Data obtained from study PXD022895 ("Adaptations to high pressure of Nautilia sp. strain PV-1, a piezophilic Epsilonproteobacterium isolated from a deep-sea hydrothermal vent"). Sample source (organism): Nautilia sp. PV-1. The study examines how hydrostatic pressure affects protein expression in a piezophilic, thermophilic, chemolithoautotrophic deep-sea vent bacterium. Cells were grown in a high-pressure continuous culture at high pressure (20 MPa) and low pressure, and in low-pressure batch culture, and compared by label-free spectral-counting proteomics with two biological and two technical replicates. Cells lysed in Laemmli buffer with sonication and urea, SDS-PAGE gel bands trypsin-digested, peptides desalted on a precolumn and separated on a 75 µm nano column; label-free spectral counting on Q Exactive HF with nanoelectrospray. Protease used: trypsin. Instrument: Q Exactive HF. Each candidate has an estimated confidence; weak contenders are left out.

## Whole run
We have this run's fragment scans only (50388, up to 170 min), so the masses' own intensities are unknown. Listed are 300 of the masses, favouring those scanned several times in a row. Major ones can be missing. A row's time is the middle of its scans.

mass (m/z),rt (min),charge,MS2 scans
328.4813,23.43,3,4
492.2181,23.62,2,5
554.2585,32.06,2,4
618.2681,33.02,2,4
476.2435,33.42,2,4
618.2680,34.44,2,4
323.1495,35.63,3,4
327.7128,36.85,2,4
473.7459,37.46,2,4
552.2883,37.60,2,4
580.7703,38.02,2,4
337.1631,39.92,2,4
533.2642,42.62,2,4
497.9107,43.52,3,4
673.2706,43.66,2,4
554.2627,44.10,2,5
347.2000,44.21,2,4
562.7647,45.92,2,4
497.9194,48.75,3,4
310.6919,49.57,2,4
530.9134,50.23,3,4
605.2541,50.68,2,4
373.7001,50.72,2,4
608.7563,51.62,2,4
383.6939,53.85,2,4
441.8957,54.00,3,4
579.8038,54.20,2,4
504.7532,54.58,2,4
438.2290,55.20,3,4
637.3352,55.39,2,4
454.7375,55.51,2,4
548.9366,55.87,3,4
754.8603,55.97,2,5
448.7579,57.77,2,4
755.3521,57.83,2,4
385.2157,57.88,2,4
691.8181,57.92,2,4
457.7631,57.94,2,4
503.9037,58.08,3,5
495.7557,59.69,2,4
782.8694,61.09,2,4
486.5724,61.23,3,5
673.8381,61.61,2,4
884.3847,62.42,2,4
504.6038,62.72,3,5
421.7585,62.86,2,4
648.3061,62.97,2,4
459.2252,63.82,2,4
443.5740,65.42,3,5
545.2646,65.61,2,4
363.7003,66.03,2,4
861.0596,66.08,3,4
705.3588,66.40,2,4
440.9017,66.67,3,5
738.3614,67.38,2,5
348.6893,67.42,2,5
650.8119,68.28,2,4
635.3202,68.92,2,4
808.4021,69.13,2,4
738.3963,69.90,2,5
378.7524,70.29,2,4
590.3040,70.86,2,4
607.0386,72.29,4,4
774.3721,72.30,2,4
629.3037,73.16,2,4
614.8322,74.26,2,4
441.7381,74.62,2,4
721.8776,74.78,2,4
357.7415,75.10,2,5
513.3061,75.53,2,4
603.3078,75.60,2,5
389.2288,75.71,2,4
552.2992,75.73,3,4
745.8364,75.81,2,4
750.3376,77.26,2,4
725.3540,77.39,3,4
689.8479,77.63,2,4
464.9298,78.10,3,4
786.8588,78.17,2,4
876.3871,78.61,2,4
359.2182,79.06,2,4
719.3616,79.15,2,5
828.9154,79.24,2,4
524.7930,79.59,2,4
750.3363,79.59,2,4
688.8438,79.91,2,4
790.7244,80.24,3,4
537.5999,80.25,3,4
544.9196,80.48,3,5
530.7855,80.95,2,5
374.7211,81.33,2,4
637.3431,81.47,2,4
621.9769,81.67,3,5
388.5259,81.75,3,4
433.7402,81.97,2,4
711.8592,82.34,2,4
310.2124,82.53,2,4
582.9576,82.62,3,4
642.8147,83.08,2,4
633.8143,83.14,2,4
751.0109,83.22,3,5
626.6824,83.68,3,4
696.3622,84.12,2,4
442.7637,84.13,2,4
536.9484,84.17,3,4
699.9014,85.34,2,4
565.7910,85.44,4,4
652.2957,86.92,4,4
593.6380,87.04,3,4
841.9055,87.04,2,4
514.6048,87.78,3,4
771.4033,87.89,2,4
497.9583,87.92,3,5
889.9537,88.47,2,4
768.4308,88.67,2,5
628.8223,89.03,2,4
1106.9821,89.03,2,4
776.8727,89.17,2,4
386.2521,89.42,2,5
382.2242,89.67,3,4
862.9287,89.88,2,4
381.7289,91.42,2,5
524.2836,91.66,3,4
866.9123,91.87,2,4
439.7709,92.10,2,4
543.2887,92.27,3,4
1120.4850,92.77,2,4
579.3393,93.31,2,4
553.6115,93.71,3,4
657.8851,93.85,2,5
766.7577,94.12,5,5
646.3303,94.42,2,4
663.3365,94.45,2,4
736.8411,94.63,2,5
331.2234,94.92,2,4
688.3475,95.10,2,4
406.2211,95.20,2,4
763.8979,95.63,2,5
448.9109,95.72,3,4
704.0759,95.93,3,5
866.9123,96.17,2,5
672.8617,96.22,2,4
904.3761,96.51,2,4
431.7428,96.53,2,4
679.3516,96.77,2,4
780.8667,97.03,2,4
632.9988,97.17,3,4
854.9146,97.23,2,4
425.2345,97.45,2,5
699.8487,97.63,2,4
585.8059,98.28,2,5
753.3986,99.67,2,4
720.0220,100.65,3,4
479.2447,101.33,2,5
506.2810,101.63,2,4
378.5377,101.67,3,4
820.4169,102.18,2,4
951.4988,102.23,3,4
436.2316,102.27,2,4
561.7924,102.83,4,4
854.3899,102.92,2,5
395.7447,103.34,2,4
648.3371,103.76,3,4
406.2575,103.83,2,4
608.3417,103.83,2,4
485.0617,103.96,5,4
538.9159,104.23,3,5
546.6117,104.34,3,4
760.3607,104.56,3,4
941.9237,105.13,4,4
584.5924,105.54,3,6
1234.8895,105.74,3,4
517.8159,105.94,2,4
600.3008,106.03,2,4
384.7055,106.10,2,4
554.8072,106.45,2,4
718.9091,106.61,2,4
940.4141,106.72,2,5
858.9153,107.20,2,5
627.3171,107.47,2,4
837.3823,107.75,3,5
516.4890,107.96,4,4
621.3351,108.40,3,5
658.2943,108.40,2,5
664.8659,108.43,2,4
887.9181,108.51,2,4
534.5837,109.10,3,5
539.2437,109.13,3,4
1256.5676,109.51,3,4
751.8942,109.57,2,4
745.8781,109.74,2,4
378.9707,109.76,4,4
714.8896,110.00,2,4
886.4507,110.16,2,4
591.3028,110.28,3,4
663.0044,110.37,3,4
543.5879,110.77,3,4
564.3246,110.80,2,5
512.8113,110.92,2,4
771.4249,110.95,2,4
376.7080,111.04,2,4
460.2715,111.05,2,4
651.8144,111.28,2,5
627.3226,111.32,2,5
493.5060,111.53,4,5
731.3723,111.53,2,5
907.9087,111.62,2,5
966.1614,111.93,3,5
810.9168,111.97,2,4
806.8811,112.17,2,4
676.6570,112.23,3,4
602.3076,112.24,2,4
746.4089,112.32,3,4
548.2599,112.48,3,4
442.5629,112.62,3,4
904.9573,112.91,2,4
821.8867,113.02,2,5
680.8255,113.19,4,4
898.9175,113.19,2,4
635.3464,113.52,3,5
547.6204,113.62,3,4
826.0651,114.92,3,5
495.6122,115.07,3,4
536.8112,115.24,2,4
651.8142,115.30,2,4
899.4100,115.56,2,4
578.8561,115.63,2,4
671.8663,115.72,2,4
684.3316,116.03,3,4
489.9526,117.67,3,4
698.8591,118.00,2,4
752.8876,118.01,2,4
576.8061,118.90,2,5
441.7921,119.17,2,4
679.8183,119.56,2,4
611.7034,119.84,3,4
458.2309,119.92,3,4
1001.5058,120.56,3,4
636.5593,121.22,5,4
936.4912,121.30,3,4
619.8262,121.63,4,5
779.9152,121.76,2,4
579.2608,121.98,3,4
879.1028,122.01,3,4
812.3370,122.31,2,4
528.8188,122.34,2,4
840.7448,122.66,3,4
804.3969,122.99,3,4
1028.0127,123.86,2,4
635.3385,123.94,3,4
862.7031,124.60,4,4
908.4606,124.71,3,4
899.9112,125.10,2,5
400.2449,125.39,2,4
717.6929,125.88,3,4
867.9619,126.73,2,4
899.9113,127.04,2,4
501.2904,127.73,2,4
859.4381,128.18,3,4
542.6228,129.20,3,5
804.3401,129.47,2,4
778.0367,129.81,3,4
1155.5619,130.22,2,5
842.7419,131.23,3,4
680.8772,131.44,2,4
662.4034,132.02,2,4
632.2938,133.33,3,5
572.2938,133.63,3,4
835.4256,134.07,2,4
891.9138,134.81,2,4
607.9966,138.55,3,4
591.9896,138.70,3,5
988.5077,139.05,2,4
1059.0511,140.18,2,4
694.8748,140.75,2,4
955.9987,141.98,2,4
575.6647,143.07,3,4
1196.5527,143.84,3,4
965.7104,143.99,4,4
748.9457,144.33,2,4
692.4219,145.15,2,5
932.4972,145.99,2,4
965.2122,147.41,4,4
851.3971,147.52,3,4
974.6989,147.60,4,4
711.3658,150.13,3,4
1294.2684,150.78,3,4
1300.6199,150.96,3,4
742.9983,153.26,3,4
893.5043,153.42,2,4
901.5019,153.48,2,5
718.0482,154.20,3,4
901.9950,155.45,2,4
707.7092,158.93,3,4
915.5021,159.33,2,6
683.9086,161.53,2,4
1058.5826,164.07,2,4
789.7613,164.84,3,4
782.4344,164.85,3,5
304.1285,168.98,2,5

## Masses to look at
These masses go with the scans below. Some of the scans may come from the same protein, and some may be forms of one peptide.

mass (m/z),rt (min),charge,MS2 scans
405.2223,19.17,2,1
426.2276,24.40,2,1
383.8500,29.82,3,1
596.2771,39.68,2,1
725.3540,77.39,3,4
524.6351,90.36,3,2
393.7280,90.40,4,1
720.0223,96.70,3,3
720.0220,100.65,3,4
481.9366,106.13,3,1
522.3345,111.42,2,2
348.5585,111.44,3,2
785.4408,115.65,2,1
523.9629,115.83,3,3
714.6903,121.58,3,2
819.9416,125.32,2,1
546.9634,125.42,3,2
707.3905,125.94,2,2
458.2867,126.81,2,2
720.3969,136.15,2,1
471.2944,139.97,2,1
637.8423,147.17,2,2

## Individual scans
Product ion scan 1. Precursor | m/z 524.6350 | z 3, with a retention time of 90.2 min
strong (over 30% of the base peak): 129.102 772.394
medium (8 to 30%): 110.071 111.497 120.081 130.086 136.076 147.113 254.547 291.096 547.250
Leading candidate: KLAFGLGLPKDEQR - 60%
Protein: Succinate--CoA ligase [ADP-forming] subunit beta (sucC, B9L5I6, Nautilia profundicola), if the peptide is right
Peak annotations: [(120.081, "imm(F)"), (547.250, "y4"), (772.394, "y6")]

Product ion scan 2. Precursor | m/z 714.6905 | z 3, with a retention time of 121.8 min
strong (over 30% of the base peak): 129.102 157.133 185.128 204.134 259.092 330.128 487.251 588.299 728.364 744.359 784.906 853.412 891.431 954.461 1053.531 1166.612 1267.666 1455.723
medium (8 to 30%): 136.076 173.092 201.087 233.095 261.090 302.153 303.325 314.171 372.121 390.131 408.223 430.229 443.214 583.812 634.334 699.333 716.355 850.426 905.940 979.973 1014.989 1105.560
Leading candidate: IAEEMLGMTLVTHQTGPEGK - 99%
Protein: Succinate--CoA ligase [ADP-forming] subunit beta (sucC, B9L5I6, Nautilia profundicola)
Peak annotations: [(129.102, "y1-H2O"), (157.133, "a2"), (173.092, "internal-AE-CO"), (185.128, "b2"), (201.087, "internal-AE"), (204.134, "y2"), (233.095, "internal-MT"), (259.092, "internal-EE"), (261.090, "internal-EM"), (302.153, "internal-MLG"), (314.171, "b3"), (330.128, "internal-AEE"), (372.121, "internal-EEM-H2O"), (390.131, "internal-EEM"), (430.229, "y4"), (443.214, "b4"), (487.251, "y5"), (583.812, "y11^2+"), (588.299, "y6"), (634.334, "y12^2+"), (699.333, "y7-NH3"), (716.355, "y7"), (728.364, "y14^2+"), (744.359, "b7"), (784.906, "y15^2+"), (850.426, "y16^2+"), (853.412, "y8"), (905.940, "y17-H2O^2+"), (954.461, "y9"), (1014.989, "y19^2+"), (1053.531, "y10"), (1166.612, "y11"), (1267.666, "y12"), (1455.723, "y14")]

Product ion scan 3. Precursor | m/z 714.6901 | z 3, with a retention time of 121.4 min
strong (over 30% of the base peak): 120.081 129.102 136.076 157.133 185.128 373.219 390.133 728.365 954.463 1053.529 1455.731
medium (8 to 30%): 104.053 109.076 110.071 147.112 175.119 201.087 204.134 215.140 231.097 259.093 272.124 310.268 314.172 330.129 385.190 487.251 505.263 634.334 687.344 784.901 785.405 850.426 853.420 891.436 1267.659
The same precursor as scan 2 and at about the same time. The peaks in common include that scan's y9, y10, y12, y12^2+, y14, y14^2+, y15^2+ and y16^2+.
Leading candidate: IAEEMLGMTLVTHQTGPEGK - 99%
Protein: Succinate--CoA ligase [ADP-forming] subunit beta (sucC, B9L5I6, Nautilia profundicola)
Peak annotations: [(104.053, "imm(M)"), (110.071, "imm(H)"), (129.102, "y1-H2O"), (147.112, "y1"), (157.133, "a2"), (185.128, "b2"), (201.087, "internal-AE"), (204.134, "y2"), (215.140, "internal-TL"), (231.097, "internal-EE-CO"), (259.093, "internal-EE"), (314.172, "b3"), (330.129, "internal-AEE"), (390.133, "internal-EEM"), (487.251, "y5"), (634.334, "y12^2+"), (687.344, "b6"), (728.365, "y14^2+"), (784.901, "y15^2+"), (785.405, "y15^2+ isotope"), (850.426, "y16^2+"), (853.420, "y8"), (954.463, "y9"), (1053.529, "y10"), (1267.659, "y12"), (1455.731, "y14")]

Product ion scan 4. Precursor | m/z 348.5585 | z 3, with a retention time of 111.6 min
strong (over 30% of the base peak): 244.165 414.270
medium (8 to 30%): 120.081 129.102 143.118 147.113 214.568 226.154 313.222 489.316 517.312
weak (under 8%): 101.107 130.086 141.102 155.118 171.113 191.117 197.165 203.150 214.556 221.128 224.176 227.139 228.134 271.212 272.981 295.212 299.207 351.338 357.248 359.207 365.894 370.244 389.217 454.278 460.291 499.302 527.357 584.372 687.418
Leading candidate: KLAFGLGLPK - 99%
Protein: Succinate--CoA ligase [ADP-forming] subunit beta (sucC, B9L5I6, Nautilia profundicola)
Peak annotations: [(101.107, "a1"), (120.081, "imm(F)"), (129.102, "y1-H2O"), (130.086, "y1-NH3"), (143.118, "internal-GL-CO"), (147.113, "y1"), (171.113, "internal-GL"), (224.176, "b2-H2O"), (226.154, "y2-H2O"), (227.139, "y2-NH3"), (228.134, "internal-GLG"), (244.165, "y2"), (295.212, "b3-H2O"), (313.222, "b3"), (357.248, "y3"), (389.217, "internal-LAFG"), (414.270, "y4"), (460.291, "b4"), (489.316, "a5"), (499.302, "b5-H2O"), (517.312, "b5"), (527.357, "y5"), (584.372, "y6"), (687.418, "b7")]

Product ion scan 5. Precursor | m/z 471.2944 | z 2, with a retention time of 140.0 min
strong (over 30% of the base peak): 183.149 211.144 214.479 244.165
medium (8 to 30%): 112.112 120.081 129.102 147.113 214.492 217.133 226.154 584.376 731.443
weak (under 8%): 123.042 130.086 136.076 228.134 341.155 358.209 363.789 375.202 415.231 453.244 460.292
Against scan 4, this peptide measures about 102.08 Da lighter. Shared peaks include scan 4's y1, y2 and y6. Moved by the same mass: scan 4's b3 to 211.144 (b2 here), b4 to 358.209 (b3 here), b5 to 415.231 (b4 here).
Leading candidate: [Delta:H(2)C(2)]-LAFGLGLPK - 90%
Protein: Succinate--CoA ligase [ADP-forming] subunit beta (sucC, B9L5I6, Nautilia profundicola)
Peak annotations: [(112.112, "a1"), (120.081, "imm(F)"), (129.102, "y1-H2O"), (130.086, "y1-NH3"), (147.113, "y1"), (183.149, "a2"), (211.144, "b2"), (226.154, "y2-H2O"), (228.134, "internal-GLG"), (244.165, "y2"), (358.209, "b3"), (375.202, "internal-FGLG"), (415.231, "b4"), (584.376, "y6"), (731.443, "y7")]

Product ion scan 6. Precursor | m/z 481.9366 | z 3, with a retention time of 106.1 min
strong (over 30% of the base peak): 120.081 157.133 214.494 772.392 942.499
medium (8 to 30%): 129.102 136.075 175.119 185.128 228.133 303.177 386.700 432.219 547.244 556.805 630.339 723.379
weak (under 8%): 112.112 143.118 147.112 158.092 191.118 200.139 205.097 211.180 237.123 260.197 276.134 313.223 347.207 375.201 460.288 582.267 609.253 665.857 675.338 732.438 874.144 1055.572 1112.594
Leading candidate: LAFGLGLPKDEQR - 99%
Protein: Succinate--CoA ligase [ADP-forming] subunit beta (sucC, B9L5I6, Nautilia profundicola)
Peak annotations: [(120.081, "imm(F)"), (157.133, "a2"), (158.092, "y1-NH3"), (175.119, "y1"), (185.128, "b2"), (205.097, "internal-FG"), (228.133, "internal-GLG"), (276.134, "internal-AFG"), (303.177, "y2"), (375.201, "internal-FGLG"), (386.700, "y6^2+"), (432.219, "y3"), (547.244, "y4"), (556.805, "y10^2+"), (630.339, "y11^2+"), (665.857, "y12^2+"), (675.338, "y5"), (772.392, "y6"), (942.499, "y8"), (1112.594, "y10")]

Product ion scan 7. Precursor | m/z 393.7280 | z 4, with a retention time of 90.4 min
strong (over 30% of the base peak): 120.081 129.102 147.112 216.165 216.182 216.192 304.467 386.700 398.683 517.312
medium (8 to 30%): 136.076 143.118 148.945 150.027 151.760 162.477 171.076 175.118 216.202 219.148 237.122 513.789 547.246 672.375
Relative to scan 6, this peptide measures about 128.09 Da heavier. Shared peaks include scan 6's y1, y4 and y6^2+.
Leading candidate: KLAFGLGLPKDEQR - 90%
Protein: Succinate--CoA ligase [ADP-forming] subunit beta (sucC, B9L5I6, Nautilia profundicola)
Peak annotations: [(120.081, "imm(F)"), (175.118, "y1"), (386.700, "y6^2+"), (517.312, "b5"), (547.246, "y4")]

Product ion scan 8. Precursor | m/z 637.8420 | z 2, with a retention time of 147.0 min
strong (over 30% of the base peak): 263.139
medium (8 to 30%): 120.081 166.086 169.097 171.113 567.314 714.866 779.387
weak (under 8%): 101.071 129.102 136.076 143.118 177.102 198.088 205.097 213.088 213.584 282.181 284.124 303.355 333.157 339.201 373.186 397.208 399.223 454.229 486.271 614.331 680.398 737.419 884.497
Leading candidate: VAIDPAIGFQPF - 99%
Protein: Succinate--CoA ligase [ADP-forming] subunit beta (sucC, B9L5I6, Nautilia profundicola)
Peak annotations: [(101.071, "imm(Q)"), (120.081, "imm(F)"), (143.118, "a2"), (166.086, "y1"), (169.097, "internal-PA"), (171.113, "b2"), (177.102, "internal-GF-CO"), (205.097, "internal-GF"), (213.088, "internal-DP"), (263.139, "y2"), (282.181, "internal-PAI"), (284.124, "internal-DPA"), (333.157, "internal-GFQ"), (339.201, "internal-PAIG"), (373.186, "y3-H2O"), (397.208, "internal-AIDP"), (399.223, "b4"), (486.271, "internal-PAIGF"), (567.314, "b6"), (614.331, "internal-PAIGFQ"), (680.398, "b7"), (737.419, "b8")]

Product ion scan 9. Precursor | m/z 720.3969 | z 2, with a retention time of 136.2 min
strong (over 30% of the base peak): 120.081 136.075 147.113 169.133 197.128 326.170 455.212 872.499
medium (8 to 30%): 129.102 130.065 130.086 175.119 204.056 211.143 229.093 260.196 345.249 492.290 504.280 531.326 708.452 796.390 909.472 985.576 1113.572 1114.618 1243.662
Leading candidate: [Delta:H(2)C(2)]-VAEELGGNLWVVK - 90%
Protein: Succinate--CoA ligase [ADP-forming] subunit beta (sucC, B9L5I6, Nautilia profundicola)
Peak annotations: [(129.102, "y1-H2O"), (130.086, "y1-NH3"), (147.113, "y1"), (169.133, "a2"), (197.128, "b2"), (229.093, "internal-GGN"), (326.170, "b3"), (345.249, "y3"), (455.212, "b4"), (531.326, "y4"), (796.390, "b8"), (872.499, "y8"), (909.472, "b9"), (985.576, "y9"), (1114.618, "y10"), (1243.662, "y11")]

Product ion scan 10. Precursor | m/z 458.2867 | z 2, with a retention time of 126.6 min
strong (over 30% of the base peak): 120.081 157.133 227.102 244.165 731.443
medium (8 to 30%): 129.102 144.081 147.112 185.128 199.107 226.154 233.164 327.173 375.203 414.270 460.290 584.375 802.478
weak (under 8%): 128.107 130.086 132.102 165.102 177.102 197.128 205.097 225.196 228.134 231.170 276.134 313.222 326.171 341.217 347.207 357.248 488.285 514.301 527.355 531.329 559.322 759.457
Relative to scan 5, the neutral mass is about 26.02 Da lighter. Recurring here: scan 5's y1, y2, y6 and y7. Shifted by that mass: that scan's b2 to 185.128.
Leading candidate: LAFGLGLPK - 99%
Protein: Succinate--CoA ligase [ADP-forming] subunit beta (sucC, B9L5I6, Nautilia profundicola)
Peak annotations: [(120.081, "imm(F)"), (129.102, "y1-H2O"), (130.086, "y1-NH3"), (147.112, "y1"), (157.133, "a2"), (177.102, "internal-FG-CO"), (185.128, "b2"), (205.097, "internal-FG"), (226.154, "y2-H2O"), (228.134, "internal-GLG"), (244.165, "y2"), (276.134, "internal-AFG"), (341.217, "internal-GLGL"), (357.248, "y3"), (375.203, "internal-FGLG"), (414.270, "y4"), (527.355, "y5"), (531.329, "a6"), (559.322, "b6"), (584.375, "y6"), (731.443, "y7"), (802.478, "y8")]

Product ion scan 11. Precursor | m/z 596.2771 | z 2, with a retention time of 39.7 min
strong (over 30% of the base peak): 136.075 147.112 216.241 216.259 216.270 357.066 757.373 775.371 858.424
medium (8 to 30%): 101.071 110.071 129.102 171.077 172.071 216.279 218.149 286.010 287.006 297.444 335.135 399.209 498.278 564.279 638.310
Leading candidate: [Acetyl]-M[Oxidation]NIHEYQAK - 99%
Protein: Succinate--CoA ligase [ADP-forming] subunit beta (sucC, B9L5I6, Nautilia profundicola)
Peak annotations: [(101.071, "imm(Q)"), (110.071, "imm(H)"), (129.102, "y1-H2O"), (136.075, "imm(Y)"), (147.112, "y1"), (218.149, "y2"), (564.279, "prec-CH4SO^2+"), (638.310, "y5"), (757.373, "y6-H2O"), (775.371, "y6")]

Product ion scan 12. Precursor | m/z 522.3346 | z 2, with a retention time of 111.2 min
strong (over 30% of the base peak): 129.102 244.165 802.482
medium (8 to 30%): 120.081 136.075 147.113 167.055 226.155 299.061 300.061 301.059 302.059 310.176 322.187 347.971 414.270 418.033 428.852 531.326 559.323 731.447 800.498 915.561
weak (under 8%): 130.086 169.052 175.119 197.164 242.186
Same neutral mass as scan 4, at another charge and at about the same time. Shared peaks include that scan's y1, y2 and y4.
Leading candidate: KLAFGLGLPK - 99%
Protein: Succinate--CoA ligase [ADP-forming] subunit beta (sucC, B9L5I6, Nautilia profundicola)
Peak annotations: [(120.081, "imm(F)"), (129.102, "y1-H2O"), (130.086, "y1-NH3"), (147.113, "y1"), (226.155, "y2-H2O"), (242.186, "b2"), (244.165, "y2"), (414.270, "y4"), (731.447, "y7"), (800.498, "b8"), (802.482, "y8"), (915.561, "y9")]

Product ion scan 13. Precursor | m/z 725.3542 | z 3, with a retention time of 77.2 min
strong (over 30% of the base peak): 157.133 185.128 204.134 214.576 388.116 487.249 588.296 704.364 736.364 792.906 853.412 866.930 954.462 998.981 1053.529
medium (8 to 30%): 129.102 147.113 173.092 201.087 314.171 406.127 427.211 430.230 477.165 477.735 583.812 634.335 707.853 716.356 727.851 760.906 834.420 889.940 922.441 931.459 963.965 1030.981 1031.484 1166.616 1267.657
Compared with scan 2, the neutral mass is about 31.99 Da heavier. Shared peaks include that scan's y7, y8, y9, y10, y11, y11^2+, y12 and y12^2+. Shifted by that mass, divided by the ion's charge: scan 2's y19^2+ to 1030.981.
Leading candidate: IAEEM[Oxidation]LGM[Oxidation]TLVTHQTGPEGK - 99%
Protein: Succinate--CoA ligase [ADP-forming] subunit beta (sucC, B9L5I6, Nautilia profundicola)
Peak annotations: [(129.102, "y1-H2O"), (147.113, "y1"), (157.133, "a2"), (173.092, "internal-AE-CO"), (185.128, "b2"), (201.087, "internal-AE"), (204.134, "y2"), (314.171, "b3"), (388.116, "internal-EEM[Oxidation]-H2O"), (406.127, "internal-EEM[Oxidation]"), (427.211, "y8^2+"), (430.230, "y4"), (477.165, "internal-AEEM[Oxidation]"), (477.735, "y9^2+"), (487.249, "y5"), (583.812, "y11^2+"), (588.296, "y6"), (634.335, "y12^2+"), (704.364, "y14-CH4SO^2+"), (707.853, "y13^2+"), (716.356, "y7"), (727.851, "y14-NH3^2+"), (736.364, "y14^2+"), (760.906, "y15-CH4SO^2+"), (792.906, "y15^2+"), (853.412, "y8"), (954.462, "y9"), (998.981, "y19-CH4SO^2+"), (1030.981, "y19^2+"), (1053.529, "y10"), (1166.616, "y11"), (1267.657, "y12")]

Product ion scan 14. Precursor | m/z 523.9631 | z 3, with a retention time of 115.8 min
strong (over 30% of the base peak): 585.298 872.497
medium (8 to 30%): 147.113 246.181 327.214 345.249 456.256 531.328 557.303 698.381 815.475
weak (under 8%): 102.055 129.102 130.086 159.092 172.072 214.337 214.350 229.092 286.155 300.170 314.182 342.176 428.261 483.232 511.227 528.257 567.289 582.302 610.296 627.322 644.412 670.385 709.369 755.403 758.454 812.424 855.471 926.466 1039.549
Against scan 9, the neutral mass is about 130.09 Da heavier. Recurring here: scan 9's y1, y3, y4 and y8. Moved by the same mass: scan 9's b2 to 327.214 (b3 here), b3 to 456.256 (b4 here), b4 to 585.298 (b5 here), b8 to 926.466 (b9 here), b9 to 1039.549 (b10 here).
Leading candidate: RVAEELGGNLWVVK - 99%
Protein: Succinate--CoA ligase [ADP-forming] subunit beta (sucC, B9L5I6, Nautilia profundicola)
Peak annotations: [(102.055, "imm(E)"), (129.102, "y1-H2O"), (130.086, "y1-NH3"), (147.113, "y1"), (159.092, "imm(W)"), (172.072, "internal-GN"), (229.092, "internal-GGN"), (246.181, "y2"), (286.155, "internal-WV"), (300.170, "internal-LW"), (327.214, "b3"), (342.176, "internal-LGGN"), (345.249, "y3"), (428.261, "a4"), (456.256, "b4"), (531.328, "y4"), (557.303, "a5"), (567.289, "b5-H2O"), (585.298, "b5"), (644.412, "y5"), (670.385, "a6"), (698.381, "b6"), (755.403, "b7"), (758.454, "y6"), (812.424, "b8"), (815.475, "y7"), (855.471, "y8-NH3"), (872.497, "y8"), (926.466, "b9"), (1039.549, "b10")]

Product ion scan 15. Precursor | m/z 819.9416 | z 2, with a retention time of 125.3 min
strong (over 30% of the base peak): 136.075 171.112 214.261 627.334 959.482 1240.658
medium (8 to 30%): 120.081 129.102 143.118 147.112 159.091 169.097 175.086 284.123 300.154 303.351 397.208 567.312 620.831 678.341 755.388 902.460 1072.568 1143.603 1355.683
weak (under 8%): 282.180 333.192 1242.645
Against scan 8, the neutral mass is about 364.20 Da heavier. Shared peaks include that scan's b2 and b6. Moved by the same mass: scan 8's y2 to 627.334 (y5 here).
Leading candidate: VAIDPAIGFQPFHAR - 99%
Protein: Succinate--CoA ligase [ADP-forming] subunit beta (sucC, B9L5I6, Nautilia profundicola)
Peak annotations: [(120.081, "imm(F)"), (143.118, "a2"), (169.097, "internal-PA"), (171.112, "b2"), (282.180, "internal-PAI"), (284.123, "internal-DPA"), (300.154, "internal-AID"), (397.208, "internal-AIDP"), (567.312, "b6"), (620.831, "y11^2+"), (627.334, "y5"), (678.341, "y12^2+"), (755.388, "y6"), (902.460, "y7"), (959.482, "y8"), (1072.568, "y9"), (1143.603, "y10"), (1240.658, "y11"), (1355.683, "y12")]

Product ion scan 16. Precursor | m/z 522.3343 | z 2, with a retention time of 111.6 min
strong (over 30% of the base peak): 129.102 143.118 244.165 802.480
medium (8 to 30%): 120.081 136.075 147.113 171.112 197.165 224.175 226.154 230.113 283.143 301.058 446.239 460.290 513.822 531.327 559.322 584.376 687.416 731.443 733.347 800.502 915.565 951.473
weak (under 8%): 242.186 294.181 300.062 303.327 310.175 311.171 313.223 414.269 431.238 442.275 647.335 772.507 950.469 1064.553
Same neutral mass as scan 4, in a different charge state and at about the same time. Shared peaks include scan 4's b3, b4, b7, y1, y2, y4 and y6.
Leading candidate: KLAFGLGLPK - 99%
Protein: Succinate--CoA ligase [ADP-forming] subunit beta (sucC, B9L5I6, Nautilia profundicola)
Peak annotations: [(120.081, "imm(F)"), (129.102, "y1-H2O"), (143.118, "internal-GL-CO"), (147.113, "y1"), (171.112, "internal-GL"), (224.175, "b2-H2O"), (226.154, "y2-H2O"), (242.186, "b2"), (244.165, "y2"), (313.223, "b3"), (414.269, "y4"), (460.290, "b4"), (513.822, "prec-NH3^2+"), (584.376, "y6"), (687.416, "b7"), (731.443, "y7"), (772.507, "a8"), (800.502, "b8"), (802.480, "y8"), (915.565, "y9")]

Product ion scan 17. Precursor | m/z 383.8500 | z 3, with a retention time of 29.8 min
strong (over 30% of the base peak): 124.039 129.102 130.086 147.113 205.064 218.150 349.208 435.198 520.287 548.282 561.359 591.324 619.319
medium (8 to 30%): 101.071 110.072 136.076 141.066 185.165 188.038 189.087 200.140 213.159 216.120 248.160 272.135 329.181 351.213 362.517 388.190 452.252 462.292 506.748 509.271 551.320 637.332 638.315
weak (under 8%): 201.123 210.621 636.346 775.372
Relative to scan 11, this peptide measures about 42.01 Da lighter. The peaks in common include that scan's y1, y2, y5 and y6.
Leading candidate: M[Oxidation]NIHEYQAK - 99%
Protein: Succinate--CoA ligase [ADP-forming] subunit beta (sucC, B9L5I6, Nautilia profundicola)
Peak annotations: [(101.071, "imm(Q)"), (110.072, "imm(H)"), (129.102, "y1-H2O"), (130.086, "y1-NH3"), (136.076, "imm(Y)"), (147.113, "y1"), (200.140, "y2-H2O"), (201.123, "y2-NH3"), (218.150, "y2"), (329.181, "y3-NH3"), (362.517, "prec-CH4SO^3+"), (388.190, "y6^2+"), (509.271, "y4"), (638.315, "y5"), (775.372, "y6")]

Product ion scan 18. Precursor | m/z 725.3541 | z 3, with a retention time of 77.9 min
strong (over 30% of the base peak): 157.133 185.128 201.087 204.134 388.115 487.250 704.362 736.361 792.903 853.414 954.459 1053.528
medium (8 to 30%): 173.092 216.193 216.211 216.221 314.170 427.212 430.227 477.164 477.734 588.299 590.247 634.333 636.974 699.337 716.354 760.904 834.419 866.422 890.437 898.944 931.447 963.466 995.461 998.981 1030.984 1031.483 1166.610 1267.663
The same precursor as scan 13. Recurring here: that scan's y9^2+, y10, y11, y12, y12^2+, y14^2+, y15^2+ and y19^2+.
Leading candidate: IAEEM[Oxidation]LGM[Oxidation]TLVTHQTGPEGK - 99%
Protein: Succinate--CoA ligase [ADP-forming] subunit beta (sucC, B9L5I6, Nautilia profundicola)
Peak annotations: [(157.133, "a2"), (173.092, "internal-AE-CO"), (185.128, "b2"), (201.087, "internal-AE"), (204.134, "y2"), (314.170, "b3"), (427.212, "y8^2+"), (430.227, "y4"), (477.164, "internal-AEEM[Oxidation]"), (477.734, "y9^2+"), (487.250, "y5"), (588.299, "y6"), (590.247, "b5"), (634.333, "y12^2+"), (704.362, "y14-CH4SO^2+"), (716.354, "y7"), (736.361, "y14^2+"), (760.904, "y15-CH4SO^2+"), (792.903, "y15^2+"), (834.419, "y16-CH4SO^2+"), (853.414, "y8"), (866.422, "y16^2+"), (954.459, "y9"), (963.466, "y18-CH4SO^2+"), (995.461, "y18^2+"), (998.981, "y19-CH4SO^2+"), (1030.984, "y19^2+"), (1031.483, "y19^2+ isotope"), (1053.528, "y10"), (1166.610, "y11"), (1267.663, "y12")]

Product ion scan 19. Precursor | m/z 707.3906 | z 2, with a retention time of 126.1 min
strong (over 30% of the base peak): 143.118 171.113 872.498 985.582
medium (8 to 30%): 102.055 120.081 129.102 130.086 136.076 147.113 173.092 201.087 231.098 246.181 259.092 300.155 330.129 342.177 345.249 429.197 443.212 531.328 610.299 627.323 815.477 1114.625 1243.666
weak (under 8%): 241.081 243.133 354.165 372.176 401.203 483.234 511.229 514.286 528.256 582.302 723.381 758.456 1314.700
Compared with scan 9, this peptide measures about 26.01 Da lighter. Recurring here: that scan's y1, y3, y4, y8, y9, y10 and y11. Shifted by that mass: scan 9's b2 to 171.113, b3 to 300.155, b4 to 429.197.
Leading candidate: VAEELGGNLWVVK - 99%
Protein: Succinate--CoA ligase [ADP-forming] subunit beta (sucC, B9L5I6, Nautilia profundicola)
Peak annotations: [(102.055, "imm(E)"), (129.102, "y1-H2O"), (130.086, "y1-NH3"), (143.118, "a2"), (147.113, "y1"), (171.113, "b2"), (173.092, "internal-AE-CO"), (201.087, "internal-AE"), (231.098, "internal-EE-CO"), (241.081, "internal-EE-H2O"), (243.133, "internal-EL"), (246.181, "y2"), (259.092, "internal-EE"), (300.155, "b3"), (330.129, "internal-AEE"), (342.177, "internal-LGGN"), (345.249, "y3"), (354.165, "internal-EEL-H2O"), (372.176, "internal-EEL"), (401.203, "a4"), (429.197, "b4"), (443.212, "internal-AEEL"), (531.328, "y4"), (758.456, "y6"), (815.477, "y7"), (872.498, "y8"), (985.582, "y9"), (1114.625, "y10"), (1243.666, "y11"), (1314.700, "y12")]

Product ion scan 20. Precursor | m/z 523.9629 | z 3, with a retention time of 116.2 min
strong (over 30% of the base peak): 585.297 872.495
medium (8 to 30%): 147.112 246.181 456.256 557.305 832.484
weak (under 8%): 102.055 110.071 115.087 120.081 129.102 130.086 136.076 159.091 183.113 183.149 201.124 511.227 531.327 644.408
Same precursor as scan 14 and at about the same time. Shared peaks include that scan's b4, b5, y1, y2, y4, y5 and y8.
Leading candidate: RVAEELGGNLWVVK - 99%
Protein: Succinate--CoA ligase [ADP-forming] subunit beta (sucC, B9L5I6, Nautilia profundicola)
Peak annotations: [(102.055, "imm(E)"), (120.081, "b2-NH3^2+"), (129.102, "y1-H2O"), (130.086, "y1-NH3"), (147.112, "y1"), (159.091, "imm(W)"), (246.181, "y2"), (456.256, "b4"), (531.327, "y4"), (557.305, "a5"), (585.297, "b5"), (644.408, "y5"), (872.495, "y8")]

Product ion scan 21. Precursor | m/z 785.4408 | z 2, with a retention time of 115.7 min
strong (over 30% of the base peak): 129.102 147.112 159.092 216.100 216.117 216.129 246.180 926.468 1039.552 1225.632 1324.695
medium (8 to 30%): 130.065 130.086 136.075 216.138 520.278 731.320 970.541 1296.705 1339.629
Same neutral mass as scan 14, at another charge and at about the same time. The peaks in common include scan 14's b9, b10, y1 and y2.
Leading candidate: RVAEELGGNLWVVK - 90%
Protein: Succinate--CoA ligase [ADP-forming] subunit beta (sucC, B9L5I6, Nautilia profundicola)
Peak annotations: [(129.102, "y1-H2O"), (130.086, "y1-NH3"), (147.112, "y1"), (159.092, "imm(W)"), (246.180, "y2"), (520.278, "b10^2+"), (926.468, "b9"), (1039.552, "b10"), (1225.632, "b11"), (1296.705, "a12"), (1324.695, "b12")]

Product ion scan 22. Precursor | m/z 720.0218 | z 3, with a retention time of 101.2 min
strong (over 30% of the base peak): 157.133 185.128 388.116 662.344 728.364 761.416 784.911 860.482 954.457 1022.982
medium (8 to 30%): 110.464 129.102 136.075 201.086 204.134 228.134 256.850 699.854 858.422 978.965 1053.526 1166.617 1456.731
Relative to scan 18, the neutral mass is about 16.00 Da lighter. Recurring here: scan 18's b2, y2, y9, y10 and y11. Moved by the same mass, divided by the ion's charge: scan 18's y14^2+ to 728.364, y15^2+ to 784.911, y16^2+ to 858.422, y19^2+ to 1022.982.
Leading candidate: IAEEM[Oxidation]LGMTLVTHQTGPEGK - 99%
Protein: Succinate--CoA ligase [ADP-forming] subunit beta (sucC, B9L5I6, Nautilia profundicola)
Peak annotations: [(129.102, "y1-H2O"), (157.133, "a2"), (185.128, "b2"), (201.086, "internal-AE"), (204.134, "y2"), (699.854, "y13^2+"), (728.364, "y14^2+"), (784.911, "y15^2+"), (858.422, "y16^2+"), (954.457, "y9"), (978.965, "y18-NH3^2+"), (1022.982, "y19^2+"), (1053.526, "y10"), (1166.617, "y11")]

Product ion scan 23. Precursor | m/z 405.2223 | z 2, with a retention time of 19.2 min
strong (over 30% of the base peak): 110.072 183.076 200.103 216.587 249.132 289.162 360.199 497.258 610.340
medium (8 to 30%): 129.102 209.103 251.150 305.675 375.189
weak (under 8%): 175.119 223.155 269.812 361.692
Leading candidate: AQIHAGGR - 99%
Protein: Succinate--CoA ligase [ADP-forming] subunit beta (sucC, B9L5I6, Nautilia profundicola)
Peak annotations: [(110.072, "imm(H)"), (175.119, "y1"), (183.076, "b2-NH3"), (200.103, "b2"), (209.103, "internal-HA"), (223.155, "internal-IH-CO"), (249.132, "y5^2+"), (251.150, "internal-IH"), (289.162, "y3"), (305.675, "y6^2+"), (360.199, "y4"), (497.258, "y5"), (610.340, "y6")]

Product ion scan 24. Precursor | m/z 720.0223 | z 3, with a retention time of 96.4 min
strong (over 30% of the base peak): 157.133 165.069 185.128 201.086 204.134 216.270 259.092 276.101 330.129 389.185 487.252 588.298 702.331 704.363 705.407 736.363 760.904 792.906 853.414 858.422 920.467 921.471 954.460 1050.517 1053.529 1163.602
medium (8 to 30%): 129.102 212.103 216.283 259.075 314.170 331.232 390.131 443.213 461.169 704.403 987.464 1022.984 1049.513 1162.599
The same precursor as scan 22, but 5 min earlier. A modification may sit on another residue here, which would move the fragments between the two sites. The peaks in common include that scan's b2, y2, y9, y10, y16^2+ and y19^2+.
Leading candidate: IAEEMLGM[Oxidation]TLVTHQTGPEGK - 99%
Protein: Succinate--CoA ligase [ADP-forming] subunit beta (sucC, B9L5I6, Nautilia profundicola)
Peak annotations: [(129.102, "y1-H2O"), (157.133, "a2"), (185.128, "b2"), (201.086, "internal-AE"), (204.134, "y2"), (259.092, "internal-EE"), (314.170, "b3"), (330.129, "internal-AEE"), (390.131, "internal-EEM"), (443.213, "b4"), (461.169, "internal-AEEM"), (487.252, "y5"), (588.298, "y6"), (704.363, "y14-CH4SO^2+"), (736.363, "y14^2+"), (760.904, "y15-CH4SO^2+"), (792.906, "y15^2+"), (853.414, "y8"), (858.422, "y16^2+"), (954.460, "y9"), (987.464, "y18^2+"), (1022.984, "y19^2+"), (1053.529, "y10")]

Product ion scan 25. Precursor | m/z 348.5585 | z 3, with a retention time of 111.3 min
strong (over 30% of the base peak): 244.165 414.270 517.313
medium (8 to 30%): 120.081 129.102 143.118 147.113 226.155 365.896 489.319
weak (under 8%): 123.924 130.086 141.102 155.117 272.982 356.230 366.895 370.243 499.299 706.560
The same precursor as scan 4 and at about the same time. Recurring here: scan 4's b5, y1, y2 and y4.
Leading candidate: KLAFGLGLPK - 90%
Protein: Succinate--CoA ligase [ADP-forming] subunit beta (sucC, B9L5I6, Nautilia profundicola)
Peak annotations: [(120.081, "imm(F)"), (129.102, "y1-H2O"), (130.086, "y1-NH3"), (147.113, "y1"), (226.155, "y2-H2O"), (244.165, "y2"), (414.270, "y4"), (489.319, "a5"), (499.299, "b5-H2O"), (517.313, "b5")]

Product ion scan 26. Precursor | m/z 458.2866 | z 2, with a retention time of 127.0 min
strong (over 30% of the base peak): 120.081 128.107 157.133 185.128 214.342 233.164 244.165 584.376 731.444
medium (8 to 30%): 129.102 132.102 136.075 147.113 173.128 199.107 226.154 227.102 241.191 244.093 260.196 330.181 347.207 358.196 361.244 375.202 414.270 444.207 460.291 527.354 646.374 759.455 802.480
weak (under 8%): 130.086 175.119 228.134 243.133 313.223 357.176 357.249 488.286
Same precursor as scan 10 and at about the same time. The peaks in common include that scan's y1, y2, y3, y4, y5, y6, y7 and y8.
Leading candidate: LAFGLGLPK - 99%
Protein: Succinate--CoA ligase [ADP-forming] subunit beta (sucC, B9L5I6, Nautilia profundicola)
Peak annotations: [(120.081, "imm(F)"), (129.102, "y1-H2O"), (130.086, "y1-NH3"), (147.113, "y1"), (157.133, "a2"), (185.128, "b2"), (226.154, "y2-H2O"), (228.134, "internal-GLG"), (244.165, "y2"), (357.249, "y3"), (375.202, "internal-FGLG"), (414.270, "y4"), (527.354, "y5"), (584.376, "y6"), (731.444, "y7"), (802.480, "y8")]

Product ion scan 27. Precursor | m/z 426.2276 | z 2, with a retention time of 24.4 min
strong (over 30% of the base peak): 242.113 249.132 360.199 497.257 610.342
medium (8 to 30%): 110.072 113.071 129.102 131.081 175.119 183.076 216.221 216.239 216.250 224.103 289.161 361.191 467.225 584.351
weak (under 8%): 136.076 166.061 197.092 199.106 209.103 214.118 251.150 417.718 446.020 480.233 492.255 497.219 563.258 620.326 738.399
Against scan 23, this peptide measures about 42.01 Da heavier. Shared peaks include that scan's y1, y3, y4, y5, y5^2+ and y6. Shifted by that mass: that scan's b2 to 242.113.
Leading candidate: [Acetyl]-AQIHAGGR - 90%
Protein: Succinate--CoA ligase [ADP-forming] subunit beta (sucC, B9L5I6, Nautilia profundicola)
Peak annotations: [(110.072, "imm(H)"), (175.119, "y1"), (209.103, "internal-HA"), (214.118, "a2"), (224.103, "b2-H2O"), (242.113, "b2"), (249.132, "y5^2+"), (251.150, "internal-IH"), (289.161, "y3"), (360.199, "y4"), (361.191, "y7-NH3^2+"), (417.718, "prec-NH3^2+"), (480.233, "y5-NH3"), (492.255, "b4"), (497.257, "y5"), (610.342, "y6"), (738.399, "y7")]

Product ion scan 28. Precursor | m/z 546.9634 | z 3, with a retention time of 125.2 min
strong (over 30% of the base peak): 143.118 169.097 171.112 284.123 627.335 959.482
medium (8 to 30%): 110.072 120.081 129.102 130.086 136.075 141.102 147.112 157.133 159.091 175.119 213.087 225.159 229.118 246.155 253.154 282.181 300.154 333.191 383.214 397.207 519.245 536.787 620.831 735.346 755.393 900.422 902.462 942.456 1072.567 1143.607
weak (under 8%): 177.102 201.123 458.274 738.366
Same neutral mass as scan 15, at another charge and at about the same time. The peaks in common include scan 15's b2, y5, y6, y7, y8, y9, y10 and y11^2+.
Leading candidate: VAIDPAIGFQPFHAR - 99%
Protein: Succinate--CoA ligase [ADP-forming] subunit beta (sucC, B9L5I6, Nautilia profundicola)
Peak annotations: [(110.072, "imm(H)"), (120.081, "imm(F)"), (141.102, "internal-PA-CO"), (143.118, "a2"), (169.097, "internal-PA"), (171.112, "b2"), (175.119, "y1"), (201.123, "internal-ID-CO"), (213.087, "internal-DP"), (229.118, "internal-ID"), (246.155, "y2"), (282.181, "internal-PAI"), (284.123, "internal-DPA"), (300.154, "internal-AID"), (383.214, "y3"), (397.207, "internal-AIDP"), (536.787, "y9^2+"), (620.831, "y11^2+"), (627.335, "y5"), (738.366, "y6-NH3"), (755.393, "y6"), (902.462, "y7"), (942.456, "y8-NH3"), (959.482, "y8"), (1072.567, "y9"), (1143.607, "y10")]

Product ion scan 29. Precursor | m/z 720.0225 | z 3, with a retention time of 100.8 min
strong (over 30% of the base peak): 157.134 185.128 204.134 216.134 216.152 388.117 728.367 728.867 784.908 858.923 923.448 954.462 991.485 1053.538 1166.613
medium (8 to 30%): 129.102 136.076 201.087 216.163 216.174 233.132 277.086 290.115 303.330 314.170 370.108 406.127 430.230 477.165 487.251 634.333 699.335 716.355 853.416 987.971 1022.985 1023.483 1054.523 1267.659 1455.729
Same precursor as scan 24, but 4 min later. A modification may sit on another residue here, which would move the fragments between the two sites. Shared peaks include scan 24's b2, b3, y2, y5, y8, y9, y10 and y19^2+.
Leading candidate: IAEEM[Oxidation]LGMTLVTHQTGPEGK - 99%
Protein: Succinate--CoA ligase [ADP-forming] subunit beta (sucC, B9L5I6, Nautilia profundicola)
Peak annotations: [(129.102, "y1-H2O"), (157.134, "a2"), (185.128, "b2"), (201.087, "internal-AE"), (204.134, "y2"), (277.086, "internal-EM[Oxidation]"), (290.115, "internal-GMT"), (314.170, "b3"), (388.117, "internal-EEM[Oxidation]-H2O"), (406.127, "internal-EEM[Oxidation]"), (430.230, "y4"), (477.165, "internal-AEEM[Oxidation]"), (487.251, "y5"), (634.333, "y12^2+"), (699.335, "y7-NH3"), (716.355, "y7"), (728.367, "y14^2+"), (728.867, "y14^2+ isotope"), (784.908, "y15^2+"), (853.416, "y8"), (954.462, "y9"), (1022.985, "y19^2+"), (1023.483, "y19^2+ isotope"), (1053.538, "y10"), (1166.613, "y11"), (1267.659, "y12"), (1455.729, "y14")]

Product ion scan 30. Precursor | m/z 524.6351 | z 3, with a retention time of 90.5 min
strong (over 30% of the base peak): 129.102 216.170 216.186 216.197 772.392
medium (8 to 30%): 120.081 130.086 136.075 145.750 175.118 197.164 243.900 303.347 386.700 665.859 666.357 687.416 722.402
Against scan 6, the neutral mass is about 128.10 Da heavier. Shared peaks include scan 6's y1, y6, y6^2+ and y12^2+.
Leading candidate: KLAFGLGLPKDEQR - 90%
Protein: Succinate--CoA ligase [ADP-forming] subunit beta (sucC, B9L5I6, Nautilia profundicola)
Peak annotations: [(120.081, "imm(F)"), (175.118, "y1"), (386.700, "y6^2+"), (665.859, "y12^2+"), (666.357, "y12^2+ isotope"), (687.416, "b7"), (722.402, "y13^2+"), (772.392, "y6")]

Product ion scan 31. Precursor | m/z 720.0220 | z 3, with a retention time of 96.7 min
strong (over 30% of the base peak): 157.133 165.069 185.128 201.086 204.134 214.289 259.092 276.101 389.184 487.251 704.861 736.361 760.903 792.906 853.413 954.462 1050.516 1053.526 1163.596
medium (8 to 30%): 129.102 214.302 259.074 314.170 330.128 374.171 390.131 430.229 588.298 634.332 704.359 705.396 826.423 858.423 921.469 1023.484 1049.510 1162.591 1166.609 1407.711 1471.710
Same precursor as scan 22, but 4 min earlier. A modification may sit on another residue here, which would move the fragments between the two sites. The peaks in common include scan 22's b2, y2, y9, y10, y11 and y16^2+.
Leading candidate: IAEEMLGM[Oxidation]TLVTHQTGPEGK - 99%
Protein: Succinate--CoA ligase [ADP-forming] subunit beta (sucC, B9L5I6, Nautilia profundicola)
Peak annotations: [(129.102, "y1-H2O"), (157.133, "a2"), (185.128, "b2"), (201.086, "internal-AE"), (204.134, "y2"), (259.092, "internal-EE"), (314.170, "b3"), (330.128, "internal-AEE"), (374.171, "internal-EML"), (390.131, "internal-EEM"), (430.229, "y4"), (487.251, "y5"), (588.298, "y6"), (634.332, "y12^2+"), (704.359, "y14-CH4SO^2+"), (704.861, "y14-CH4SO^2+ isotope"), (736.361, "y14^2+"), (760.903, "y15-CH4SO^2+"), (792.906, "y15^2+"), (826.423, "y16-CH4SO^2+"), (853.413, "y8"), (858.423, "y16^2+"), (954.462, "y9"), (1053.526, "y10"), (1166.609, "y11"), (1407.711, "y14-CH4SO"), (1471.710, "y14")]

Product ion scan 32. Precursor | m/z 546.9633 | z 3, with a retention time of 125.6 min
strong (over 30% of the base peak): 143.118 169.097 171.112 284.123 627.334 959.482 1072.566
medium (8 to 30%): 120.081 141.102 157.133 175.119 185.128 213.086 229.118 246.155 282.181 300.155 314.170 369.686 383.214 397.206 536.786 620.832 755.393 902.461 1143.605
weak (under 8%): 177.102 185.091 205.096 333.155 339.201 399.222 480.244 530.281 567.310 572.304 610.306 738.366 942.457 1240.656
The same precursor as scan 28 and at about the same time. Shared peaks include that scan's y5, y6, y7, y8, y9, y9^2+, y10 and y11^2+.
Leading candidate: VAIDPAIGFQPFHAR - 99%
Protein: Succinate--CoA ligase [ADP-forming] subunit beta (sucC, B9L5I6, Nautilia profundicola)
Peak annotations: [(120.081, "imm(F)"), (141.102, "internal-PA-CO"), (143.118, "a2"), (157.133, "internal-AI-CO"), (169.097, "internal-PA"), (171.112, "b2"), (175.119, "y1"), (177.102, "internal-GF-CO"), (185.091, "internal-DP-CO"), (185.128, "internal-AI"), (205.096, "internal-GF"), (213.086, "internal-DP"), (229.118, "internal-ID"), (246.155, "y2"), (282.181, "internal-PAI"), (284.123, "internal-DPA"), (300.155, "internal-AID"), (314.170, "y5^2+"), (333.155, "internal-GFQ"), (339.201, "internal-PAIG"), (369.686, "y6-NH3^2+"), (383.214, "y3"), (397.206, "internal-AIDP"), (399.222, "b4"), (480.244, "y8^2+"), (530.281, "y4"), (536.786, "y9^2+"), (567.310, "b6"), (572.304, "y10^2+"), (610.306, "y5-NH3"), (620.832, "y11^2+"), (627.334, "y5"), (738.366, "y6-NH3"), (755.393, "y6"), (902.461, "y7"), (942.457, "y8-NH3"), (959.482, "y8"), (1072.566, "y9"), (1143.605, "y10"), (1240.656, "y11")]

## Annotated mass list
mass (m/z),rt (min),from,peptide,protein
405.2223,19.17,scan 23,AQIHAGGR,sucC
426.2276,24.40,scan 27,[Acetyl]-AQIHAGGR,sucC
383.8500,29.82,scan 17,M[Oxidation]NIHEYQAK,sucC
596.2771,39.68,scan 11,[Acetyl]-M[Oxidation]NIHEYQAK,sucC
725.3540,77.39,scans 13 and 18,IAEEM[Oxidation]LGM[Oxidation]TLVTHQTGPEGK,sucC
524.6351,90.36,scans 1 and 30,KLAFGLGLPKDEQR,sucC
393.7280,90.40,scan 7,KLAFGLGLPKDEQR,sucC
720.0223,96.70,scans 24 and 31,IAEEMLGM[Oxidation]TLVTHQTGPEGK,sucC
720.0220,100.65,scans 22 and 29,IAEEM[Oxidation]LGMTLVTHQTGPEGK,sucC
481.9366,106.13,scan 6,LAFGLGLPKDEQR,sucC
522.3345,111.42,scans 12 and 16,KLAFGLGLPK,sucC
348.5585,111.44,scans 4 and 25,KLAFGLGLPK,sucC
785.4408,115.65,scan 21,RVAEELGGNLWVVK,sucC
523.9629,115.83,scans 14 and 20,RVAEELGGNLWVVK,sucC
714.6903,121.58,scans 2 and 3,IAEEMLGMTLVTHQTGPEGK,sucC
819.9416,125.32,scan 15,VAIDPAIGFQPFHAR,sucC
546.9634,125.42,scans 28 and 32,VAIDPAIGFQPFHAR,sucC
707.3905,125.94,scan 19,VAEELGGNLWVVK,sucC
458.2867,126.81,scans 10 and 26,LAFGLGLPK,sucC
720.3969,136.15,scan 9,[Delta:H(2)C(2)]-VAEELGGNLWVVK,sucC
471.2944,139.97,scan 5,[Delta:H(2)C(2)]-LAFGLGLPK,sucC
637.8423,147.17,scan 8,VAIDPAIGFQPF,sucC

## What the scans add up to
- Scans 2, 3, 4, 5, 6, 7, 8, 9, 10, 11, 12, 13, 14, 15, 16, 17, 18, 19, 20, 21, 22, 23, 24, 25, 26, 27, 28, 29, 30, 31 and 32: 11 peptides of Succinate--CoA ligase [ADP-forming] subunit beta (sucC, B9L5I6, Nautilia profundicola). These scans cover residues 1-9, 33-54, 72-91 and 147-175 of its 390 residues. Scan 1 may belong here too.